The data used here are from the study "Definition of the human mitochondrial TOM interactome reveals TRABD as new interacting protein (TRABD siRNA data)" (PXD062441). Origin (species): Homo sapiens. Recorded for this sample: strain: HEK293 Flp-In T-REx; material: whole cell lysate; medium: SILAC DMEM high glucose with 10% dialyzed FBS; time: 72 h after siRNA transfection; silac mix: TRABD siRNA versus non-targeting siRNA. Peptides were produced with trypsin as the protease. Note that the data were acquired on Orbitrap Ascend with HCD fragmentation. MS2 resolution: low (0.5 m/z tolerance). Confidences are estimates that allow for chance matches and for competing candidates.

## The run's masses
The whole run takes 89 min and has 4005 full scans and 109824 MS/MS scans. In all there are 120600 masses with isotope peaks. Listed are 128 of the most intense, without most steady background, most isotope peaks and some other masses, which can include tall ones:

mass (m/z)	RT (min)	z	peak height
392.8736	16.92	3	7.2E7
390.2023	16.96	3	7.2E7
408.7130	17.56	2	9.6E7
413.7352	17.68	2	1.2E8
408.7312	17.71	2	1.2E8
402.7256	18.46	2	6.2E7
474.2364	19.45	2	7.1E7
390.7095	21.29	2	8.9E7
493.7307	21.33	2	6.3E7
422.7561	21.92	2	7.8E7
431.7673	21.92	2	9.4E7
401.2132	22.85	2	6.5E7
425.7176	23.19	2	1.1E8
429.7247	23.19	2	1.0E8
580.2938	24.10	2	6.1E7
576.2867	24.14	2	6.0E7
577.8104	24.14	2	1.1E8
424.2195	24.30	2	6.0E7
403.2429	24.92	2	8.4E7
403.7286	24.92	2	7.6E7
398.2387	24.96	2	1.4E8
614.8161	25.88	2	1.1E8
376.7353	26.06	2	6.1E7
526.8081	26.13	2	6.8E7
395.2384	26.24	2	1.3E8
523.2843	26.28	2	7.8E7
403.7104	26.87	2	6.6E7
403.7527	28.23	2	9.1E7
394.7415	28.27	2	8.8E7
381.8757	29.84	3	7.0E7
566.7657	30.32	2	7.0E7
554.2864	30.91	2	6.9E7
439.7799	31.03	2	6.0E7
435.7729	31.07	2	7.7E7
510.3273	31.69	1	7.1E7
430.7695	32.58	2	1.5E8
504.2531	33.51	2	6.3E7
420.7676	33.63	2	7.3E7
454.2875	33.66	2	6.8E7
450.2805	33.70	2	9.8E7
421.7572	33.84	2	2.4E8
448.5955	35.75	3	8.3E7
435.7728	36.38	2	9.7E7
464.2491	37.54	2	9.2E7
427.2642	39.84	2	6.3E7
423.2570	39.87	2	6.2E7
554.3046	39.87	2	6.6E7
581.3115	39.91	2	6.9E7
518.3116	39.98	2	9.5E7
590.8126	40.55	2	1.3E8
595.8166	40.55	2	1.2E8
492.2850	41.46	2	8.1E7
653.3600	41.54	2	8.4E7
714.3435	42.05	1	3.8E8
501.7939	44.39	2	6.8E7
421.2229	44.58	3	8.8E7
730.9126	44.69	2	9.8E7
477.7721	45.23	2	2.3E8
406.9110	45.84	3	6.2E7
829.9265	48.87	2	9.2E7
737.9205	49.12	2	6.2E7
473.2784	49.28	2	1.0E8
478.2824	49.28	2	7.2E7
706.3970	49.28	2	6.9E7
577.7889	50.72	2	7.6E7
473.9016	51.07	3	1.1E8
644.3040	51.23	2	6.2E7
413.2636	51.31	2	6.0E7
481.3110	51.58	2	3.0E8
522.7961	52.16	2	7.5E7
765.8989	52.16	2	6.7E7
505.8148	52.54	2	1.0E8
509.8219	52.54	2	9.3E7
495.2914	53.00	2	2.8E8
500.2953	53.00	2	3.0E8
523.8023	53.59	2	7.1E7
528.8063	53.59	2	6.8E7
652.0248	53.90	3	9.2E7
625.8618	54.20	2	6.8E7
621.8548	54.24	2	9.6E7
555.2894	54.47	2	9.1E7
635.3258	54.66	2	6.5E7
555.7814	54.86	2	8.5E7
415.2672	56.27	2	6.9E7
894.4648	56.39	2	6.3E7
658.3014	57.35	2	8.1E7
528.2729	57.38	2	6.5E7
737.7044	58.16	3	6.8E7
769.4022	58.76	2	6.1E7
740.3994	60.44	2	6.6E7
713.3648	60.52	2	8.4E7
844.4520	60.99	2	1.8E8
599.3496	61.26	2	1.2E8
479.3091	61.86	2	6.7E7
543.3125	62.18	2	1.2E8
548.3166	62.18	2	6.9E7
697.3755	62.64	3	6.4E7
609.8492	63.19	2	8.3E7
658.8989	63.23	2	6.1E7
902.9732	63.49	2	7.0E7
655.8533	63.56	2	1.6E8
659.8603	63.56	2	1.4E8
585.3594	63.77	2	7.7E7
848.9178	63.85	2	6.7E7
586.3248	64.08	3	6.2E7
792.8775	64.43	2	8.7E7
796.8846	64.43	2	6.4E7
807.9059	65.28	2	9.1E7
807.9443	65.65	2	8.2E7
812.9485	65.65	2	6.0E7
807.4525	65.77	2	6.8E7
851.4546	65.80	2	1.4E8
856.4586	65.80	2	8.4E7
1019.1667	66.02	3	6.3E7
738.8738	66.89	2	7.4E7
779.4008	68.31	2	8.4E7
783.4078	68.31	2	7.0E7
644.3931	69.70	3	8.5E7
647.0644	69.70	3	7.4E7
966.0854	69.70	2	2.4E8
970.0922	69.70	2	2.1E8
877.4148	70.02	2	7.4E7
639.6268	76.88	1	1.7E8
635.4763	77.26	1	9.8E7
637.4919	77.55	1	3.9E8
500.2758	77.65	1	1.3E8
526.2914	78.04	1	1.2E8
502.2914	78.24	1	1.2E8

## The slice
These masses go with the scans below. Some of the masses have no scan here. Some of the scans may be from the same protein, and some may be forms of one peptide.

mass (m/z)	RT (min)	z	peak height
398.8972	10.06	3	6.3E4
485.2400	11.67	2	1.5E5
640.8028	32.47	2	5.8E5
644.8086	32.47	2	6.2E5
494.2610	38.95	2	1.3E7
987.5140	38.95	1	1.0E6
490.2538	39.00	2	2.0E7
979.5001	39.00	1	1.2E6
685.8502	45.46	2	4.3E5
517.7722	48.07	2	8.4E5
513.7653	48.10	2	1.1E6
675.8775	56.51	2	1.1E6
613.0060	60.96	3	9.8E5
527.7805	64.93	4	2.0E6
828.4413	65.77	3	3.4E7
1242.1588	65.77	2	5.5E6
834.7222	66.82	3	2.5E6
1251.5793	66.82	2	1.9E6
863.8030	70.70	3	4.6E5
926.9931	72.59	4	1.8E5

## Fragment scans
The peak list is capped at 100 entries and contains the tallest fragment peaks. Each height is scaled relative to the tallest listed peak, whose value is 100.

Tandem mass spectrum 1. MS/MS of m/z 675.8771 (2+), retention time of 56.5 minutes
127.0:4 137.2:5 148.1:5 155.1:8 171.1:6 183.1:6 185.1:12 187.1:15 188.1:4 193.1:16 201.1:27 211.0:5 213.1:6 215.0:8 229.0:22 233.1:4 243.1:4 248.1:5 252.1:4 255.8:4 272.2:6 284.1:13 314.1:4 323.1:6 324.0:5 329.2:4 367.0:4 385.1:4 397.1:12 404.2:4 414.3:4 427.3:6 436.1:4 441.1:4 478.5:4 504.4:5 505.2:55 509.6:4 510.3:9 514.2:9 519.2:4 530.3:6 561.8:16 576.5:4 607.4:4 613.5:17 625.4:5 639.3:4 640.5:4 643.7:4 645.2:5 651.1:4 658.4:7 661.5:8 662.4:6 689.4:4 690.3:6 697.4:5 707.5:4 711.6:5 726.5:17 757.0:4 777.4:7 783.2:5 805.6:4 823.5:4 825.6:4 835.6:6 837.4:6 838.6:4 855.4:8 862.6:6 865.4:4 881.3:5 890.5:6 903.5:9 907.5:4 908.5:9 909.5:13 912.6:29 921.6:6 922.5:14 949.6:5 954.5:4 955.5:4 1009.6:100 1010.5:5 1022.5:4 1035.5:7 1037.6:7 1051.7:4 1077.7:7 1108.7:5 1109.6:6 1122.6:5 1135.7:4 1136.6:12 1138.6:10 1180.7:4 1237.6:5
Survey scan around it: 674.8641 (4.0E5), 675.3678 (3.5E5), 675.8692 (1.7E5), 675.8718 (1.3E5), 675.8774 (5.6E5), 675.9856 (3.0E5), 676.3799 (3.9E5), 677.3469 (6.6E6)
Top hit: EVLPGEIVEISR(+10)
Confidence: 0.99
Not ruled out: -
Source protein: Amidophosphoribosyltransferase (PPAT, Q06203)
What each peak is: y1 = 185.1, a2 = 201.1, b2-H2O = 211.0, b2 = 229.0, y2 = 272.2, y9 2+ = 505.2, y4 = 514.2, y10 2+ = 561.8, b6-H2O = 607.4, y5 = 613.5, b6 = 625.4, y6 = 726.5, y7 = 855.4, y8 = 912.6, y9 = 1009.6, y9 M+1 = 1010.5, y10 = 1122.6, a11 = 1138.6

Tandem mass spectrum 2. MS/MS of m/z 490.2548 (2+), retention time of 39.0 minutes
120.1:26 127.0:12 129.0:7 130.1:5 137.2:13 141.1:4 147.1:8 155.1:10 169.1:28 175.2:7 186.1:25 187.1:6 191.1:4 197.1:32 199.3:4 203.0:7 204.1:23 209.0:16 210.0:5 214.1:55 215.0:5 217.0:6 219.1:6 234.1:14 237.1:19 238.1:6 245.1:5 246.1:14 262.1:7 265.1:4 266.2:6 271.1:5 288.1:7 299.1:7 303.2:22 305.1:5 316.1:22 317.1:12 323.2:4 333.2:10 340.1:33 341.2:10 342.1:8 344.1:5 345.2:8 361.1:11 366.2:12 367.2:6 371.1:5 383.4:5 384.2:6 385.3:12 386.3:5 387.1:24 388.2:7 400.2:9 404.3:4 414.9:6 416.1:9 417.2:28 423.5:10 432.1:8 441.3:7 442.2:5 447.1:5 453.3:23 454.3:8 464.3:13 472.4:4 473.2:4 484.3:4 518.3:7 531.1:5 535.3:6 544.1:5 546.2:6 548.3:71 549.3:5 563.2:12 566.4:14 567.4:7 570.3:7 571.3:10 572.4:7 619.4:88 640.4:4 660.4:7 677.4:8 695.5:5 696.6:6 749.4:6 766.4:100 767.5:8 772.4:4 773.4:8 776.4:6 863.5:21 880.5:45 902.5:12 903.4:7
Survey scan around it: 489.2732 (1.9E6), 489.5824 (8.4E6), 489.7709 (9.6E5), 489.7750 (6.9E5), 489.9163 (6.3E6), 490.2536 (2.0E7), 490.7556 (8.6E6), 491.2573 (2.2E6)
Top hit: VNFAMNVGK
Confidence: 0.99
Not ruled out: -
Source protein: Pyruvate kinase PKM (PKM, P14618)
What each peak is: F immonium = 120.1, y1 = 147.1, a2 or y2-H2O = 186.1, b2-NH3 = 197.1, y2 = 204.1, y4 2+ = 209.0, b2 = 214.1, y3 = 303.2, a3 = 333.2, b3-NH3 = 344.1, b3 = 361.1, y4-NH3 = 400.2, y4 = 417.2, b4 = 432.1, b5-NH3 = 546.2, y5 = 548.3, y5 M+1 = 549.3, b5 = 563.2, y6 = 619.4, b6-NH3 = 660.4, b6 = 677.4, y7-NH3 = 749.4, y7 = 766.4, y7 M+1 = 767.5, b7 = 776.4, y8-NH3 = 863.5, y8 = 880.5

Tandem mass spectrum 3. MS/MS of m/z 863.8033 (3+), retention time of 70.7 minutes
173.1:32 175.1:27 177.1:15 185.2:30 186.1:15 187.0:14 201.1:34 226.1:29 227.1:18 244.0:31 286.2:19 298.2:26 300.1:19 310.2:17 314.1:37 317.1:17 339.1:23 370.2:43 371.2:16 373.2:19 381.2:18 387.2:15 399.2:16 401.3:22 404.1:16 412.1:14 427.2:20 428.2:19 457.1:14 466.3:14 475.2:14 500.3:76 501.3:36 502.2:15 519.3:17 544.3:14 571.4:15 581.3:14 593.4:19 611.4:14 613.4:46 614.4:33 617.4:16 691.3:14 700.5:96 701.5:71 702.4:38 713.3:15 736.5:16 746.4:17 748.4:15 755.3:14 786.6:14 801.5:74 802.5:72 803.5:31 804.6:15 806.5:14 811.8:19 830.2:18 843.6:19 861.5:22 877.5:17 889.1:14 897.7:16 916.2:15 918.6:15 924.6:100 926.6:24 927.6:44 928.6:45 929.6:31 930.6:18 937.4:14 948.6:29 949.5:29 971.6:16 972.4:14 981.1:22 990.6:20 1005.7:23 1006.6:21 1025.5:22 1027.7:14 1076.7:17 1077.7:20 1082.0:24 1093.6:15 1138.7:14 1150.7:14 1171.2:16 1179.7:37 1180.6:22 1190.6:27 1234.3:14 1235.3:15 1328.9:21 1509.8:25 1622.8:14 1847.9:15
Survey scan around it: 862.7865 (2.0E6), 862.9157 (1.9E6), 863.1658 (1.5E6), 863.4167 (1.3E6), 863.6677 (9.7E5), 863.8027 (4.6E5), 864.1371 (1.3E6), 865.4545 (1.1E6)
Top hit: SLLLTTIPQIGSTEWSETLHNLK(+8)
Confidence: 0.90
Not ruled out: -
Source protein: S-methyl-5'-thioadenosine phosphorylase (MTAP, Q13126)
What each peak is: a2 = 173.1, b2 = 201.1, a3 = 286.2, b3 = 314.1, a4 = 399.2, b4 = 427.2, y4 = 519.3, y13 2+ = 755.3, y14 2+ or b15-H2O 2+ = 811.8, y16 2+ = 924.6, y8 = 949.5, y17 2+ = 981.1, y19 2+ = 1082.0, y20 2+ = 1138.7, y13 = 1509.8, y14 = 1622.8, y16 = 1847.9

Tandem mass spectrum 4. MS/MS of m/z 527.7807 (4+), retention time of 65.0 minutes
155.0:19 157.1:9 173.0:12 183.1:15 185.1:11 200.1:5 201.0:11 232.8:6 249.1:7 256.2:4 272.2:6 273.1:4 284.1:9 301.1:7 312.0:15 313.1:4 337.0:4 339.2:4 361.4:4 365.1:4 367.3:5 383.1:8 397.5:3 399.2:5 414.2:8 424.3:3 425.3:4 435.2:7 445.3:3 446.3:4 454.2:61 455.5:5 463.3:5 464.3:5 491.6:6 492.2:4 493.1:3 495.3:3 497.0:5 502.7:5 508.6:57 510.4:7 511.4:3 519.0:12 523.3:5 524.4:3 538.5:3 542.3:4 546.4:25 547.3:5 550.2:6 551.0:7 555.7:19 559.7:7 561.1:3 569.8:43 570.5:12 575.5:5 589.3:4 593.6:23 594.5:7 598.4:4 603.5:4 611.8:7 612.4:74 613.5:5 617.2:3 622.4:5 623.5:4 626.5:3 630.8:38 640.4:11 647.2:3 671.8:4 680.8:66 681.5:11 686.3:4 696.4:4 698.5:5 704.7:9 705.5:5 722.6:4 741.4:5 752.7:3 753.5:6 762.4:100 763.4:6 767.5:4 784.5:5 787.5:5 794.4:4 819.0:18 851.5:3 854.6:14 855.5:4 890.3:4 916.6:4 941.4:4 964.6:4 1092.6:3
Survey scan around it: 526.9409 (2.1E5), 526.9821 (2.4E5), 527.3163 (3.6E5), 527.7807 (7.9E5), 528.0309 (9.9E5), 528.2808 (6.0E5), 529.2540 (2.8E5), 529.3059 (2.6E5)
Top hit: EAEAAIYHLQLFEELR(+10)R(+10)
Confidence: 0.99
Not ruled out: -
Source protein: Pyruvate kinase PKM (PKM, P14618)
What each peak is: a2 = 173.0, b2-H2O = 183.1, y1 = 185.1, b2 = 201.0, b3-H2O = 312.0, b5-H2O or y10 3+ = 454.2, y3 = 464.3, y11 3+ = 508.6, y12 3+ = 546.4, y8 2+ = 555.7, y14 3+ or y4 = 593.6, y9 2+ = 612.4, y10 2+ = 680.8, y11 2+ = 762.4, y12 2+ = 819.0, y13 2+ = 854.6

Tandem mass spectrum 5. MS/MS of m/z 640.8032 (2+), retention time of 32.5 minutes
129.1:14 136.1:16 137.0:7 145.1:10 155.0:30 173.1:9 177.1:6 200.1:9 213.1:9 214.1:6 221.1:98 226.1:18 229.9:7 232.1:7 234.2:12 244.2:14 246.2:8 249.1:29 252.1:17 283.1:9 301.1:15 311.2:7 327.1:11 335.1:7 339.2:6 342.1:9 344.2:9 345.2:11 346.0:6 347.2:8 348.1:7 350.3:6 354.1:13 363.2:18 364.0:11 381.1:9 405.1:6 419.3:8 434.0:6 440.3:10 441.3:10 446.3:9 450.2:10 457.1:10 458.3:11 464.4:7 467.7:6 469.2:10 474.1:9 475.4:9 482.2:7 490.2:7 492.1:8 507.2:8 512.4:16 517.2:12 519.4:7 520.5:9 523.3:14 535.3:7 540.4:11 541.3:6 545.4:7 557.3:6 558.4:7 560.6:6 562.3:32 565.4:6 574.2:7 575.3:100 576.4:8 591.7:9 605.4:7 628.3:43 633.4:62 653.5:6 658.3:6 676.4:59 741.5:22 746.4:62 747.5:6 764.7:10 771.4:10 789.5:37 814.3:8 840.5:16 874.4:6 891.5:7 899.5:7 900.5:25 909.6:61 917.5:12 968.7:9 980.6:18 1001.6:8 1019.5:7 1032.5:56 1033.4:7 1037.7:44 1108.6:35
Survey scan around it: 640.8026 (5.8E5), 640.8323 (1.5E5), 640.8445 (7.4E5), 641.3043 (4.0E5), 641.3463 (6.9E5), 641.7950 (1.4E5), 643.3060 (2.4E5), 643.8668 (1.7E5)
Top hit: TFDQLTPDESK
Confidence: 0.99
Not ruled out: -
Source protein: Reticulocalbin-1 (RCN1, Q15293)
What each peak is: y1-H2O = 129.1, a2 = 221.1, y2 = 234.2, b2 = 249.1, y3-H2O = 345.2, y3 = 363.2, b4 = 492.1, y5-H2O = 557.3, y5 = 575.3, y5 M+1 = 576.4, b5 = 605.4, y6-H2O = 658.3, y6 = 676.4, y7-H2O = 771.4, y7 = 789.5, y8-H2O = 899.5, b8-H2O or y8-NH3 = 900.5, y8 = 917.5, a9 = 1019.5, y9 = 1032.5, y9 M+1 = 1033.4

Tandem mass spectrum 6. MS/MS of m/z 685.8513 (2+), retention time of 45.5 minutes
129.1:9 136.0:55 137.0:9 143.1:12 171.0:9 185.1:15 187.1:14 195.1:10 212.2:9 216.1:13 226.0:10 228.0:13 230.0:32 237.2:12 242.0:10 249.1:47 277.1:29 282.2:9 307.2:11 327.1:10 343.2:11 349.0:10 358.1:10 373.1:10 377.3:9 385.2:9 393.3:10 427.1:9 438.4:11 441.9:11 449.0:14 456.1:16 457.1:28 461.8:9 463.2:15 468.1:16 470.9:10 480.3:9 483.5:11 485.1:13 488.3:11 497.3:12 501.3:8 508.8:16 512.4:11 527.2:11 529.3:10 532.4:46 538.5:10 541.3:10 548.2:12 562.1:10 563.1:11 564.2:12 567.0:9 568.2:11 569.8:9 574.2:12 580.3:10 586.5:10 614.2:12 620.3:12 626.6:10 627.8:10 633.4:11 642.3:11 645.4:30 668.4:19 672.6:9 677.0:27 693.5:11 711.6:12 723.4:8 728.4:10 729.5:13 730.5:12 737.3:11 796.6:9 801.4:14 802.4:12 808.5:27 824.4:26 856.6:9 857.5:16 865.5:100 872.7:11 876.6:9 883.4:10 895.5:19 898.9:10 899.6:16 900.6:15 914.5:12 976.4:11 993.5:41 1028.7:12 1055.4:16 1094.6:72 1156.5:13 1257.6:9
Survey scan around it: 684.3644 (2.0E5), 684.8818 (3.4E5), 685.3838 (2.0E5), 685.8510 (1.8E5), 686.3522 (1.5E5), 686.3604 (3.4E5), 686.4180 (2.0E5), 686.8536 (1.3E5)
Top hit: LYTQGYISYPR(+10)
Confidence: 0.99
Not ruled out: -
Source protein: DNA topoisomerase 3-alpha (TOP3A, Q13472) (or a close relative)
What each peak is: Y immonium = 136.0, y1 = 185.1, a2 = 249.1, b2 = 277.1, y2 = 282.2, b4-H2O = 488.3, y8 2+ = 497.3, y4 = 532.4, y5 = 645.4, precursor-H2O 2+ = 677.0, y6 = 808.5, y7 = 865.5, y8 = 993.5, y9 = 1094.6, y10 = 1257.6

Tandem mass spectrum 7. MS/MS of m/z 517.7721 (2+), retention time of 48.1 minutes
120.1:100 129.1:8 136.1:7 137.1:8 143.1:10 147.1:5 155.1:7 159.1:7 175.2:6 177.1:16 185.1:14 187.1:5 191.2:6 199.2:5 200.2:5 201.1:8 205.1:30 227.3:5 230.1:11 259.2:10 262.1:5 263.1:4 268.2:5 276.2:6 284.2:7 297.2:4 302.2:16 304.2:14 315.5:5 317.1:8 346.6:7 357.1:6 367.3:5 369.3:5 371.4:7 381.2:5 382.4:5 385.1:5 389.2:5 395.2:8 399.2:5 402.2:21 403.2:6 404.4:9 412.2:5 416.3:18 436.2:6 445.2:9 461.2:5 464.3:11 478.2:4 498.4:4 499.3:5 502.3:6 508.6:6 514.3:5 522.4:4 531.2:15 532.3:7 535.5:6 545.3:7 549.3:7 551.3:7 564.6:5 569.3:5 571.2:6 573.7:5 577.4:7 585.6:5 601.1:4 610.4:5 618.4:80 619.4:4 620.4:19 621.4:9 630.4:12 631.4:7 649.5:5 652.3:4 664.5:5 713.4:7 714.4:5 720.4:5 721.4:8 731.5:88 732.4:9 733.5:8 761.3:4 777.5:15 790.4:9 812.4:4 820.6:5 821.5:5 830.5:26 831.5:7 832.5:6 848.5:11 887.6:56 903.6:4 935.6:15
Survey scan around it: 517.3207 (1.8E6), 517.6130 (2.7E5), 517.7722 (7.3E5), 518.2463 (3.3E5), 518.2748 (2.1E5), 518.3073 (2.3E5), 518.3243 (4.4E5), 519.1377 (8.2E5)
Top hit: FGVLSDNFK(+8)
Confidence: 0.99
Not ruled out: -
Source protein: Amidophosphoribosyltransferase (PPAT, Q06203)
What each peak is: y1-H2O = 137.1, y1 = 155.1, a2 = 177.1, b2-H2O = 187.1, b2 = 205.1, a3 = 276.2, y2-H2O = 284.2, y2 = 302.2, b3 = 304.2, y3 = 416.3, y4-NH3 = 514.3, y4 = 531.2, y4 M+1 = 532.3, y5 = 618.4, y6-H2O = 713.4, y6 = 731.5, y6 M+1 = 732.4, y7-H2O = 812.4, y7 = 830.5, y7 M+1 = 831.5, y8 = 887.6

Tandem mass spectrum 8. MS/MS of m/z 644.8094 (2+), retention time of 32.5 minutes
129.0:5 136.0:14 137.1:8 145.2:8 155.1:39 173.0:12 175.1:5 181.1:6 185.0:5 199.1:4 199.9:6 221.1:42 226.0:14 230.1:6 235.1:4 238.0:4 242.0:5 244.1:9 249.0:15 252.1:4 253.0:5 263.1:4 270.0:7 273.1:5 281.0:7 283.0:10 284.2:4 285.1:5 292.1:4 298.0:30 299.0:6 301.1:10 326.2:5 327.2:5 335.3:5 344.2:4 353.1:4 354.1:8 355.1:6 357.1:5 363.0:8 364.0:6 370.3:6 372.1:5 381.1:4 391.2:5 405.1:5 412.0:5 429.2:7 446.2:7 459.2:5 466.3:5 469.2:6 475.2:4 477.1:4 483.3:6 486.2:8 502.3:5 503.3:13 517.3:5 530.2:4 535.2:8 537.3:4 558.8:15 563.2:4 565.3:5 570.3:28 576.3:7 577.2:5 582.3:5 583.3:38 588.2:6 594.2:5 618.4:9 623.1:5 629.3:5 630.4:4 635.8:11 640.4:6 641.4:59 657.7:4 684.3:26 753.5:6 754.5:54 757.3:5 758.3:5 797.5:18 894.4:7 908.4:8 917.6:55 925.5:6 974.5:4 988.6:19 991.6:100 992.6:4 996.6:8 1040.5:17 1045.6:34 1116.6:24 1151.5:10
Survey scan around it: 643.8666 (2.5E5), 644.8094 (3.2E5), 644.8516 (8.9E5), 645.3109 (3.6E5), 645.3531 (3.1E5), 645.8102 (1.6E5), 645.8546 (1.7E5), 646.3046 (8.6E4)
Compared with scan 5, the neutral mass is about 8.01 Da heavier. Recurring here: that scan's b2. Shifted by that mass: that scan's y5 to 583.3, y6 to 684.3, y7 to 797.5, y8 to 925.5, y9 to 1040.5.
Top hit: TFDQLTPDESK(+8)
Confidence: 0.99
Not ruled out: -
Source protein: Reticulocalbin-1 (RCN1, Q15293)
What each peak is: y1 = 155.1, a2 = 221.1, b2 = 249.0, y4-NH3 = 469.2, b4-NH3 = 475.2, y4 = 486.2, y5-H2O = 565.3, y5 = 583.3, b5-NH3 = 588.2, precursor-H2O 2+ = 635.8, y6 = 684.3, y7 = 797.5, y8-NH3 = 908.4, y8 = 925.5, y9 = 1040.5, b10-H2O = 1116.6

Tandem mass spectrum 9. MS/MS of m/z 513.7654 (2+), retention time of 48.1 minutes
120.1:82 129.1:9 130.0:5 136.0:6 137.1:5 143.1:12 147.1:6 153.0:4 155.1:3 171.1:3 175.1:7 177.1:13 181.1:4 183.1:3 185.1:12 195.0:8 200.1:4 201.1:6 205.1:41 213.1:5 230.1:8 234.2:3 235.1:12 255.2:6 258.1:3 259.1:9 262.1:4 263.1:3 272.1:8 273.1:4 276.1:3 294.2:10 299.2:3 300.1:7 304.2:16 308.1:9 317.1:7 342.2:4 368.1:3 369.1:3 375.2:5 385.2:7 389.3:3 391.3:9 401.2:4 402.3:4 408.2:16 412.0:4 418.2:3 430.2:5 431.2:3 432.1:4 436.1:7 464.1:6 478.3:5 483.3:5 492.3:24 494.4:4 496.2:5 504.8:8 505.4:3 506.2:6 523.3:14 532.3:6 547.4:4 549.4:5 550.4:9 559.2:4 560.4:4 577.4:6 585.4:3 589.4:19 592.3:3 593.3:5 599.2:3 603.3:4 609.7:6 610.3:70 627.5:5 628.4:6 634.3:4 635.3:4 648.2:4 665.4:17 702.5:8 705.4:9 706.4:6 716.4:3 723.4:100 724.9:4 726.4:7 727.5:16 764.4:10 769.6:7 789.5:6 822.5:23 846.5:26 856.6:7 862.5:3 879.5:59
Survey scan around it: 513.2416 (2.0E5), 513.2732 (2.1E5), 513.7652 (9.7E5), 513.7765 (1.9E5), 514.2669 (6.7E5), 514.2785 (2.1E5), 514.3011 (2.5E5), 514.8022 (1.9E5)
Compared with scan 7, this peptide measures about 8.01 Da lighter. Shared peaks include that scan's b2 and b3. Shifted by that mass: scan 7's y1 to 147.1, y2 to 294.2, y3 to 408.2, y4 to 523.3, y5 to 610.3.
Top hit: FGVLSDNFK
Confidence: 0.99
Not ruled out: -
Source protein: Amidophosphoribosyltransferase (PPAT, Q06203)
What each peak is: y1-H2O = 129.1, y1 = 147.1, a2 = 177.1, b2 = 205.1, y2 = 294.2, b3 = 304.2, y3-NH3 = 391.3, y3 = 408.2, y4-NH3 = 506.2, y4 = 523.3, y5-H2O = 592.3, y5-NH3 = 593.3, y5 = 610.3, y6-H2O or a7 = 705.4, b7-NH3 = 716.4, y6 = 723.4, y7 = 822.5, y8 = 879.5

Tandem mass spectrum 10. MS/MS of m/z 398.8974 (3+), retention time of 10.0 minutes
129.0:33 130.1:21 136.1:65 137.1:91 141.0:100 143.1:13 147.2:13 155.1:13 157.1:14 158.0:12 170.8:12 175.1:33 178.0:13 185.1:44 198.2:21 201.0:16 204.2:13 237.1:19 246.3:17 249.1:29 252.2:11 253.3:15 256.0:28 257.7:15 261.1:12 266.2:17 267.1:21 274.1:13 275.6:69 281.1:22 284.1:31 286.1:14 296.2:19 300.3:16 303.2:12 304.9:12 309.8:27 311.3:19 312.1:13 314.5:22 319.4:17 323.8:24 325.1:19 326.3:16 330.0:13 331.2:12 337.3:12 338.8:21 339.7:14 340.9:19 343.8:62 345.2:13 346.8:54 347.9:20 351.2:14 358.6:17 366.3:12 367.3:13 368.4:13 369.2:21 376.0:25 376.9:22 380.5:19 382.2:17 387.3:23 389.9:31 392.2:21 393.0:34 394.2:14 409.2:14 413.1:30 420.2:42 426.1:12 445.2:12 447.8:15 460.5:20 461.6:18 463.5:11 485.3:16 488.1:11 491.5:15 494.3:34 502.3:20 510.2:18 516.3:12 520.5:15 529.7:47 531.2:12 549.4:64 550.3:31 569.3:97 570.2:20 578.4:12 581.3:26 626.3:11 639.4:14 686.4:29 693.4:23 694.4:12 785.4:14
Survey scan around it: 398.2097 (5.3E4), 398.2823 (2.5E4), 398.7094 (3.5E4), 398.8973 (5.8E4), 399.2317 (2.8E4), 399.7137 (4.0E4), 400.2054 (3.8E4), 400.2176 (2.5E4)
Top hit: K(+8)ASDVHEVR(+10)K(+8)
Confidence: 0.99
Not ruled out: -
Source protein: Pyruvate kinase PKM (PKM, P14618)
What each peak is: y1-H2O = 137.1, y1 = 155.1, a3 = 267.1, b6 2+ = 323.8, y5 2+ = 343.8, y3 = 420.2, y8 2+ = 494.3, y9 2+ = 529.7, y4 = 549.4, y4 M+1 = 550.3, y5 = 686.4, y6 = 785.4

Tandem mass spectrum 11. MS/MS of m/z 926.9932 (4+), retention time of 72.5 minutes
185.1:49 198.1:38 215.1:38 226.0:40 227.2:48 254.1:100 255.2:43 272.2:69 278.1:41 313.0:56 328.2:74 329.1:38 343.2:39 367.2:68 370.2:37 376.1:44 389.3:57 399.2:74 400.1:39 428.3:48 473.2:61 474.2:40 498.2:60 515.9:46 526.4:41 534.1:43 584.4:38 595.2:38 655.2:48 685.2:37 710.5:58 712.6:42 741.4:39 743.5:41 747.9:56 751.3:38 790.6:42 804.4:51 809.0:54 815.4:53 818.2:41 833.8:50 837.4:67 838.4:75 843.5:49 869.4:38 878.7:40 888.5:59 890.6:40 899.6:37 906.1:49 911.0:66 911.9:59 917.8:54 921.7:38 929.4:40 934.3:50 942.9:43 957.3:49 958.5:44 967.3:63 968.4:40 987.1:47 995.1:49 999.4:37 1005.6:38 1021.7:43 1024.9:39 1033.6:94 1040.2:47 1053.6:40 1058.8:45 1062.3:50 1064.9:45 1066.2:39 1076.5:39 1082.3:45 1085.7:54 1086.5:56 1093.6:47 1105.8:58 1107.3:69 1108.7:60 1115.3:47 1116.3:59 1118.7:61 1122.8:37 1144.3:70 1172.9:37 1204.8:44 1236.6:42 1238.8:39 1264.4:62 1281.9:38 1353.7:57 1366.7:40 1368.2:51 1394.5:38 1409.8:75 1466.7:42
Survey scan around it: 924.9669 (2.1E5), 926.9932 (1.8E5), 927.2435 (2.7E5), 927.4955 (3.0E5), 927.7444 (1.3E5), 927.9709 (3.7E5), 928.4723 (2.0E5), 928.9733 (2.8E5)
Top hit: (cam)-LTISPDYAYGATGHPGIIPPHATLVFDVELLKLE
Confidence: 0.35
Not ruled out: anything else - 0.65
Source protein: Peptidyl-prolyl cis-trans isomerase FKBP1A (FKBP1A, P62942) (or a close relative), if the peptide is right
What each peak is: b2 = 272.2, y3 = 389.3, y7 = 843.5, b20 2+ = 1040.2, b21 2+ = 1108.7, b22 2+ = 1144.3, y10 = 1204.8, y26 2+ = 1394.5

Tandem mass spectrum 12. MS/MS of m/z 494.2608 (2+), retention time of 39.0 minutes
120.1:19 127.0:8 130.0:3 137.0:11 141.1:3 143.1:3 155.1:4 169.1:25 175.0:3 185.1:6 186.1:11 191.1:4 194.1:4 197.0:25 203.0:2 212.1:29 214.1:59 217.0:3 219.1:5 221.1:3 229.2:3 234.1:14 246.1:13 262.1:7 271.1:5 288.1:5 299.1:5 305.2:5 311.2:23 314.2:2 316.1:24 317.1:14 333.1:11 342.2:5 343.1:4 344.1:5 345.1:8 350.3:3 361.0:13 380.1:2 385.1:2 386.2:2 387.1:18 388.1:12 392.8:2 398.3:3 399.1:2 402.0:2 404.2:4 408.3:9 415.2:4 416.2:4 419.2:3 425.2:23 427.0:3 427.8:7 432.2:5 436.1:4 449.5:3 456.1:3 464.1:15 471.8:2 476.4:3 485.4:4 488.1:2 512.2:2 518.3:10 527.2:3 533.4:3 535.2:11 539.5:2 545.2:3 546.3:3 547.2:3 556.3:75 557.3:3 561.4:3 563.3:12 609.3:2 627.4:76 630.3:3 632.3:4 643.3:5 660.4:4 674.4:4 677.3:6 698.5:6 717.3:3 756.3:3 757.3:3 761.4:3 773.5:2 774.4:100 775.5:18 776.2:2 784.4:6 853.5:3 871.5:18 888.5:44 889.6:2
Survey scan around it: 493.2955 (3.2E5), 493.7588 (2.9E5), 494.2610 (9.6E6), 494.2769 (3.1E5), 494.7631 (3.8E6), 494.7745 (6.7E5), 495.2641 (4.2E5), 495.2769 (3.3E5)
Compared with scan 2, this peptide measures about 8.01 Da heavier. Shared peaks include scan 2's b2, b4, b5 and b6. Moved by the same mass: scan 2's y1 to 155.1, y2 to 212.1, y3 to 311.2, y4 to 425.2, y5 to 556.3.
Top hit: VNFAMNVGK(+8)
Confidence: 0.99
Not ruled out: -
Source protein: Pyruvate kinase PKM (PKM, P14618)
What each peak is: F immonium = 120.1, y1-H2O = 137.0, y1 = 155.1, a2 = 186.1, y2-H2O = 194.1, b2-NH3 = 197.0, y2 = 212.1, b2 = 214.1, y3 = 311.2, a3 = 333.1, b3-NH3 = 344.1, b4-NH3 = 415.2, y4 = 425.2, b4 = 432.2, a5 = 535.2, b5-NH3 = 546.3, y5 = 556.3, y5 M+1 = 557.3, b5 = 563.3, y6 = 627.4, b6-NH3 = 660.4, b6 = 677.3, y7 = 774.4, y7 M+1 = 775.5, y8-NH3 = 871.5, y8 = 888.5, y8 M+1 = 889.6

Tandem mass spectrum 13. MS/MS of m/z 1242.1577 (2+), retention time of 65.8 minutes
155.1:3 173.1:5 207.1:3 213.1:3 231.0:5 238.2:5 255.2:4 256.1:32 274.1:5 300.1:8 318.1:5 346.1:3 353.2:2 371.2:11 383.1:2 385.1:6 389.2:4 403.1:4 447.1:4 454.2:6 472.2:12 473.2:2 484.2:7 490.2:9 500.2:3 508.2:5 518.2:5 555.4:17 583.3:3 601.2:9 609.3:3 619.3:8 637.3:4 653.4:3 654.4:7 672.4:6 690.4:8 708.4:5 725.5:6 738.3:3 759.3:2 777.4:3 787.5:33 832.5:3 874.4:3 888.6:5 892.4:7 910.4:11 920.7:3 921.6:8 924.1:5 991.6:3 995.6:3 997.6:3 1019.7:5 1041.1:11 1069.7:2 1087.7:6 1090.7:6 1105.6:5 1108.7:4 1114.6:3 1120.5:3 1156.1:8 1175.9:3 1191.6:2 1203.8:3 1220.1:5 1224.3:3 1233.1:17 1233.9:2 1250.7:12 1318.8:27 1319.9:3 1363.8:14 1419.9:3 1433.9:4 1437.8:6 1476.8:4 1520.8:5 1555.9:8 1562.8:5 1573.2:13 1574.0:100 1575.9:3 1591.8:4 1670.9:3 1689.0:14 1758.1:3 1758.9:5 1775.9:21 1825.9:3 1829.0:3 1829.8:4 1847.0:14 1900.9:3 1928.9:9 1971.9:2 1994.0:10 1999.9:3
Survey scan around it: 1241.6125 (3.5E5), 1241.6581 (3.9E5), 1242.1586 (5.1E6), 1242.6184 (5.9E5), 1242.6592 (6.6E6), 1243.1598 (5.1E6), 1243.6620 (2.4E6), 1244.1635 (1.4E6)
Top hit: TATESFASDPILYR(+10)PVAVALDTK(+8)
Confidence: 0.99
Not ruled out: -
Source protein: Pyruvate kinase PKM (PKM, P14618)
What each peak is: b2 = 173.1, y2-H2O = 238.2, y2 = 256.1, b3 = 274.1, y3-H2O = 353.2, y3 = 371.2, b4-H2O = 385.1, b4 = 403.1, b5-H2O = 472.2, b5-H2O M+1 = 473.2, y4 = 484.2, b5 = 490.2, y5 = 555.4, a6 = 609.3, b6-H2O = 619.3, y6 = 654.4, b7-H2O = 690.4, y7 = 725.5, b8-H2O = 777.4, y14 2+ = 787.5, y16 2+ = 888.6, b9-H2O = 892.4, b9 = 910.4, y9 = 921.6, y17 2+ = 924.1, y18 2+ = 997.6, y19 2+ = 1041.1, y10-H2O = 1069.7, y10 = 1087.7, b11 = 1120.5, y21 2+ = 1156.1, y22 2+ = 1191.6, precursor-H2O 2+ = 1233.1, y11 = 1250.7, y12 = 1363.8, y13 = 1476.8, y14-H2O = 1555.9, b14 = 1562.8, y14 = 1574.0, y15-H2O = 1670.9, y15 = 1689.0, y16 = 1775.9, y17-H2O = 1829.0, b17 = 1829.8, y17 = 1847.0, a18 = 1900.9, b18 = 1928.9, y18 = 1994.0, b19 = 1999.9

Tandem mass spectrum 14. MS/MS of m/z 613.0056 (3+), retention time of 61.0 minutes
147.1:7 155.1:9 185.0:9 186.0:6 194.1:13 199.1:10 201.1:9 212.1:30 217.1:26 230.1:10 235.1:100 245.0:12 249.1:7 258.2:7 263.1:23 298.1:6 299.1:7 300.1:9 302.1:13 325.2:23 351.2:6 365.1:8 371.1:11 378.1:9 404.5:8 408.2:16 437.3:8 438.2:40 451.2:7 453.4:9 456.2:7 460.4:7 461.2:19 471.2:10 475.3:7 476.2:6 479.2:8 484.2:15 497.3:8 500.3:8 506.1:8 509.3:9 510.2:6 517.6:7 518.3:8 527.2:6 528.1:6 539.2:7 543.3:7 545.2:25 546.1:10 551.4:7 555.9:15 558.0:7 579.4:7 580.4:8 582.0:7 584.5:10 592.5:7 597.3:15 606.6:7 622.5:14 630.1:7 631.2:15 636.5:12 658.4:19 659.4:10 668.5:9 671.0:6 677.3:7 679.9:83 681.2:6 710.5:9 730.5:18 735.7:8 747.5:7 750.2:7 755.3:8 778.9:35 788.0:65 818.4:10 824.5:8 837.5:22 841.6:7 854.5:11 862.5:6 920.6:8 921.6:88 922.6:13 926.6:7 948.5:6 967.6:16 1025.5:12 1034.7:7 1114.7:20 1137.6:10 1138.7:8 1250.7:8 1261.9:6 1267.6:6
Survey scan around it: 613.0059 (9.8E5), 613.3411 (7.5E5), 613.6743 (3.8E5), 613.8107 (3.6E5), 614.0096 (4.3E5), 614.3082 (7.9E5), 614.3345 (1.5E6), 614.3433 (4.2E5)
Top hit: YVDTPFGK(+8)PSDALILGK(+8)
Confidence: 0.99
Not ruled out: -
Source protein: S-methyl-5'-thioadenosine phosphorylase (MTAP, Q13126)
What each peak is: y1 = 155.1, y2-H2O = 194.1, y2 = 212.1, a2 = 235.1, b2-H2O = 245.0, b2 = 263.1, y3 = 325.2, b3 = 378.1, y4 = 438.2, a4 = 451.2, y9 2+ or b4-H2O = 461.2, b4 = 479.2, y5 = 551.4, y11 2+ = 558.0, y6 = 622.5, y13 2+ = 679.9, y14 2+ = 730.5, y15-H2O 2+ = 778.9, y15 2+ = 788.0, y8 = 824.5, y16 2+ = 837.5, y9 = 921.6, y9 M+1 = 922.6, y11 = 1114.7

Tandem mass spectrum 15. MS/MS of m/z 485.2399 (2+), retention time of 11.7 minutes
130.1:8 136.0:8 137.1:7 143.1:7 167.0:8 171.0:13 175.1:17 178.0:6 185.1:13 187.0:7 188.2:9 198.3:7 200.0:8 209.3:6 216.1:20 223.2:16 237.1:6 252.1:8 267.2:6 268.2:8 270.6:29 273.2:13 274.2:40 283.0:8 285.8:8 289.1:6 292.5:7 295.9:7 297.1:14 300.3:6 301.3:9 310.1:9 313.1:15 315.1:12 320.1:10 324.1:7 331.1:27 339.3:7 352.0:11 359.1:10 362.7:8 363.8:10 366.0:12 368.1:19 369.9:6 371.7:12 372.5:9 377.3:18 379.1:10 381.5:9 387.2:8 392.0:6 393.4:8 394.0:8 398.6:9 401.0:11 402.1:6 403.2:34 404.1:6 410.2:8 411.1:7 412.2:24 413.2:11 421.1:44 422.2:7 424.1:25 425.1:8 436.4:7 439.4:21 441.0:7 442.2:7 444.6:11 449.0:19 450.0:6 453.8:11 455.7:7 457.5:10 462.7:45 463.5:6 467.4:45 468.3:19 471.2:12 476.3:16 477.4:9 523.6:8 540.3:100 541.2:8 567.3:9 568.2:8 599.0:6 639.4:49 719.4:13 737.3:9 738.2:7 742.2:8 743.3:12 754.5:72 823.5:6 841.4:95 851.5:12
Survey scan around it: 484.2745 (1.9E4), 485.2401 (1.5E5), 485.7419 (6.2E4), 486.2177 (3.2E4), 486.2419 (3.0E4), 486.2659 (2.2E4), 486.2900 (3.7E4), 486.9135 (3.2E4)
Top hit: (cam)-ASDVHEVR
Confidence: 0.80
Not ruled out: anything else - 0.20
Source protein: Pyruvate kinase PKM (PKM, P14618), if the peptide is right
What each peak is: y1 = 175.1, b2 = 216.1, y2 = 274.2, b3-H2O = 313.1, b3 = 331.1, y3 = 403.2, y3 M+1 = 404.1, b4-H2O = 412.2, y7 2+ = 421.1, precursor-H2O 2+ = 476.3, y4 = 540.3, y4 M+1 = 541.2, b5 = 567.3, y5 = 639.4, y6-NH3 = 737.3, y6 = 754.5, y7 = 841.4

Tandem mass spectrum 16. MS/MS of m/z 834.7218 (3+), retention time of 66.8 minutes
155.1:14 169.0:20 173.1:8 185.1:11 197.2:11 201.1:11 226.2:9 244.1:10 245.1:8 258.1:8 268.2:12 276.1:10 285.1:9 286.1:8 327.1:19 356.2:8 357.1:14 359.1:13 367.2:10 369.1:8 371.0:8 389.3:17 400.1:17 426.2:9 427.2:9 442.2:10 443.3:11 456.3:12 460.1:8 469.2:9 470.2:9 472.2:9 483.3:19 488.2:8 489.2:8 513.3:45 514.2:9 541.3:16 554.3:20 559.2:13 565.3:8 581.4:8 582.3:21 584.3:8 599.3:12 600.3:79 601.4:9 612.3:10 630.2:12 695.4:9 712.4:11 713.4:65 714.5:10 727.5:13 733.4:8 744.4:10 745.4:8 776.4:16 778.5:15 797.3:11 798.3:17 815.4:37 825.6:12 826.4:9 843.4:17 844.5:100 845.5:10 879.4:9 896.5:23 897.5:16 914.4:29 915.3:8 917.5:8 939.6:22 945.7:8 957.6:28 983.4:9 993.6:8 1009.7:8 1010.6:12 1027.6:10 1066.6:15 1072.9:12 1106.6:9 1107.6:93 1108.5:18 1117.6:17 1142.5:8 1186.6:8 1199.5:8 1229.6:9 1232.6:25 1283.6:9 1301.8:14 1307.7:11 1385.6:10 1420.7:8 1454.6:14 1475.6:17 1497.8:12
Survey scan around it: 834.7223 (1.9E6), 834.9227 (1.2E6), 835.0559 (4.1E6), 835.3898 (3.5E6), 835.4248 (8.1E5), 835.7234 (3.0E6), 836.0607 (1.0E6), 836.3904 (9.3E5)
Top hit: AEGSDVANAVLDGADC(cam)IMLSGETAK(+8)
Confidence: 0.99
Not ruled out: -
Source protein: Pyruvate kinase PKM (PKM, P14618)
What each peak is: y1 = 155.1, a2 = 173.1, b2 = 201.1, y2 = 226.2, b3 = 258.1, y3 or b4-H2O = 327.1, b5-H2O = 442.2, y4 = 456.3, b5 = 460.1, y5 = 513.3, y5 M+1 = 514.2, b6-H2O = 541.3, b6 = 559.2, y6-H2O = 582.3, y6 = 600.3, y6 M+1 = 601.4, b7-H2O = 612.3, b7 = 630.2, y7-H2O = 695.4, y7 = 713.4, y7 M+1 = 714.5, b8 = 744.4, b9-H2O = 797.3, b9-NH3 = 798.3, b9 = 815.4, y8 = 844.5, y8 M+1 = 845.5, b10 = 914.4, b10 M+1 = 915.3, y9-H2O = 939.6, y9 = 957.6, b11 = 1027.6, y10 = 1117.6, b12 = 1142.5, b13 = 1199.5, y11 = 1232.6, b15 = 1385.6, y14 = 1475.6

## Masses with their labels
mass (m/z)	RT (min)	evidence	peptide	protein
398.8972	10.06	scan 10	K(+8)ASDVHEVR(+10)K(+8)	PKM
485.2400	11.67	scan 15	(cam)-ASDVHEVR (uncertain)	PKM, if the peptide is right
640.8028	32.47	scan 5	TFDQLTPDESK	RCN1
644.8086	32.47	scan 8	TFDQLTPDESK(+8)	RCN1
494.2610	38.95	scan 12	VNFAMNVGK(+8)	PKM
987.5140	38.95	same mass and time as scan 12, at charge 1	VNFAMNVGK(+8)	PKM
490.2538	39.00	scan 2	VNFAMNVGK	PKM
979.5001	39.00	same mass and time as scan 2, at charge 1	VNFAMNVGK	PKM
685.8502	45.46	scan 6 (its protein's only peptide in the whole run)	LYTQGYISYPR(+10)	TOP3A (or a close relative) (rests on one peptide)
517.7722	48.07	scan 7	FGVLSDNFK(+8)	PPAT
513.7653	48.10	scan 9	FGVLSDNFK	PPAT
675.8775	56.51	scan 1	EVLPGEIVEISR(+10)	PPAT
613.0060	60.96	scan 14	YVDTPFGK(+8)PSDALILGK(+8)	MTAP
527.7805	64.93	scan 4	EAEAAIYHLQLFEELR(+10)R(+10)	PKM
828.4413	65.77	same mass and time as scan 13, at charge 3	TATESFASDPILYR(+10)PVAVALDTK(+8)	PKM
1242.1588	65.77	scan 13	TATESFASDPILYR(+10)PVAVALDTK(+8)	PKM
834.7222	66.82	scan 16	AEGSDVANAVLDGADC(cam)IMLSGETAK(+8)	PKM
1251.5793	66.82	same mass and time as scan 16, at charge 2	AEGSDVANAVLDGADC(cam)IMLSGETAK(+8)	PKM
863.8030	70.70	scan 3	SLLLTTIPQIGSTEWSETLHNLK(+8)	MTAP
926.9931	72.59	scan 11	(cam)-LTISPDYAYGATGHPGIIPPHATLVFDVELLKLE (only a guess)	FKBP1A (or a close relative), if the peptide is right

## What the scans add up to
- Scans 1, 7 and 9: 2 peptides of Amidophosphoribosyltransferase (PPAT, Q06203). These scans cover residues 249-260 and 373-381 of its 517 residues.
- Scans 2, 4, 10, 12, 13 and 16: 5 peptides of Pyruvate kinase PKM (PKM, P14618). These scans cover residues 93-115, 247-256, 343-367, 384-400 and 490-498 of its 531 residues. Scan 15 may belong here too.
- Scans 3 and 14: 2 peptides of S-methyl-5'-thioadenosine phosphorylase (MTAP, Q13126). These scans cover residues 33-49 and 249-271 of its 283 residues.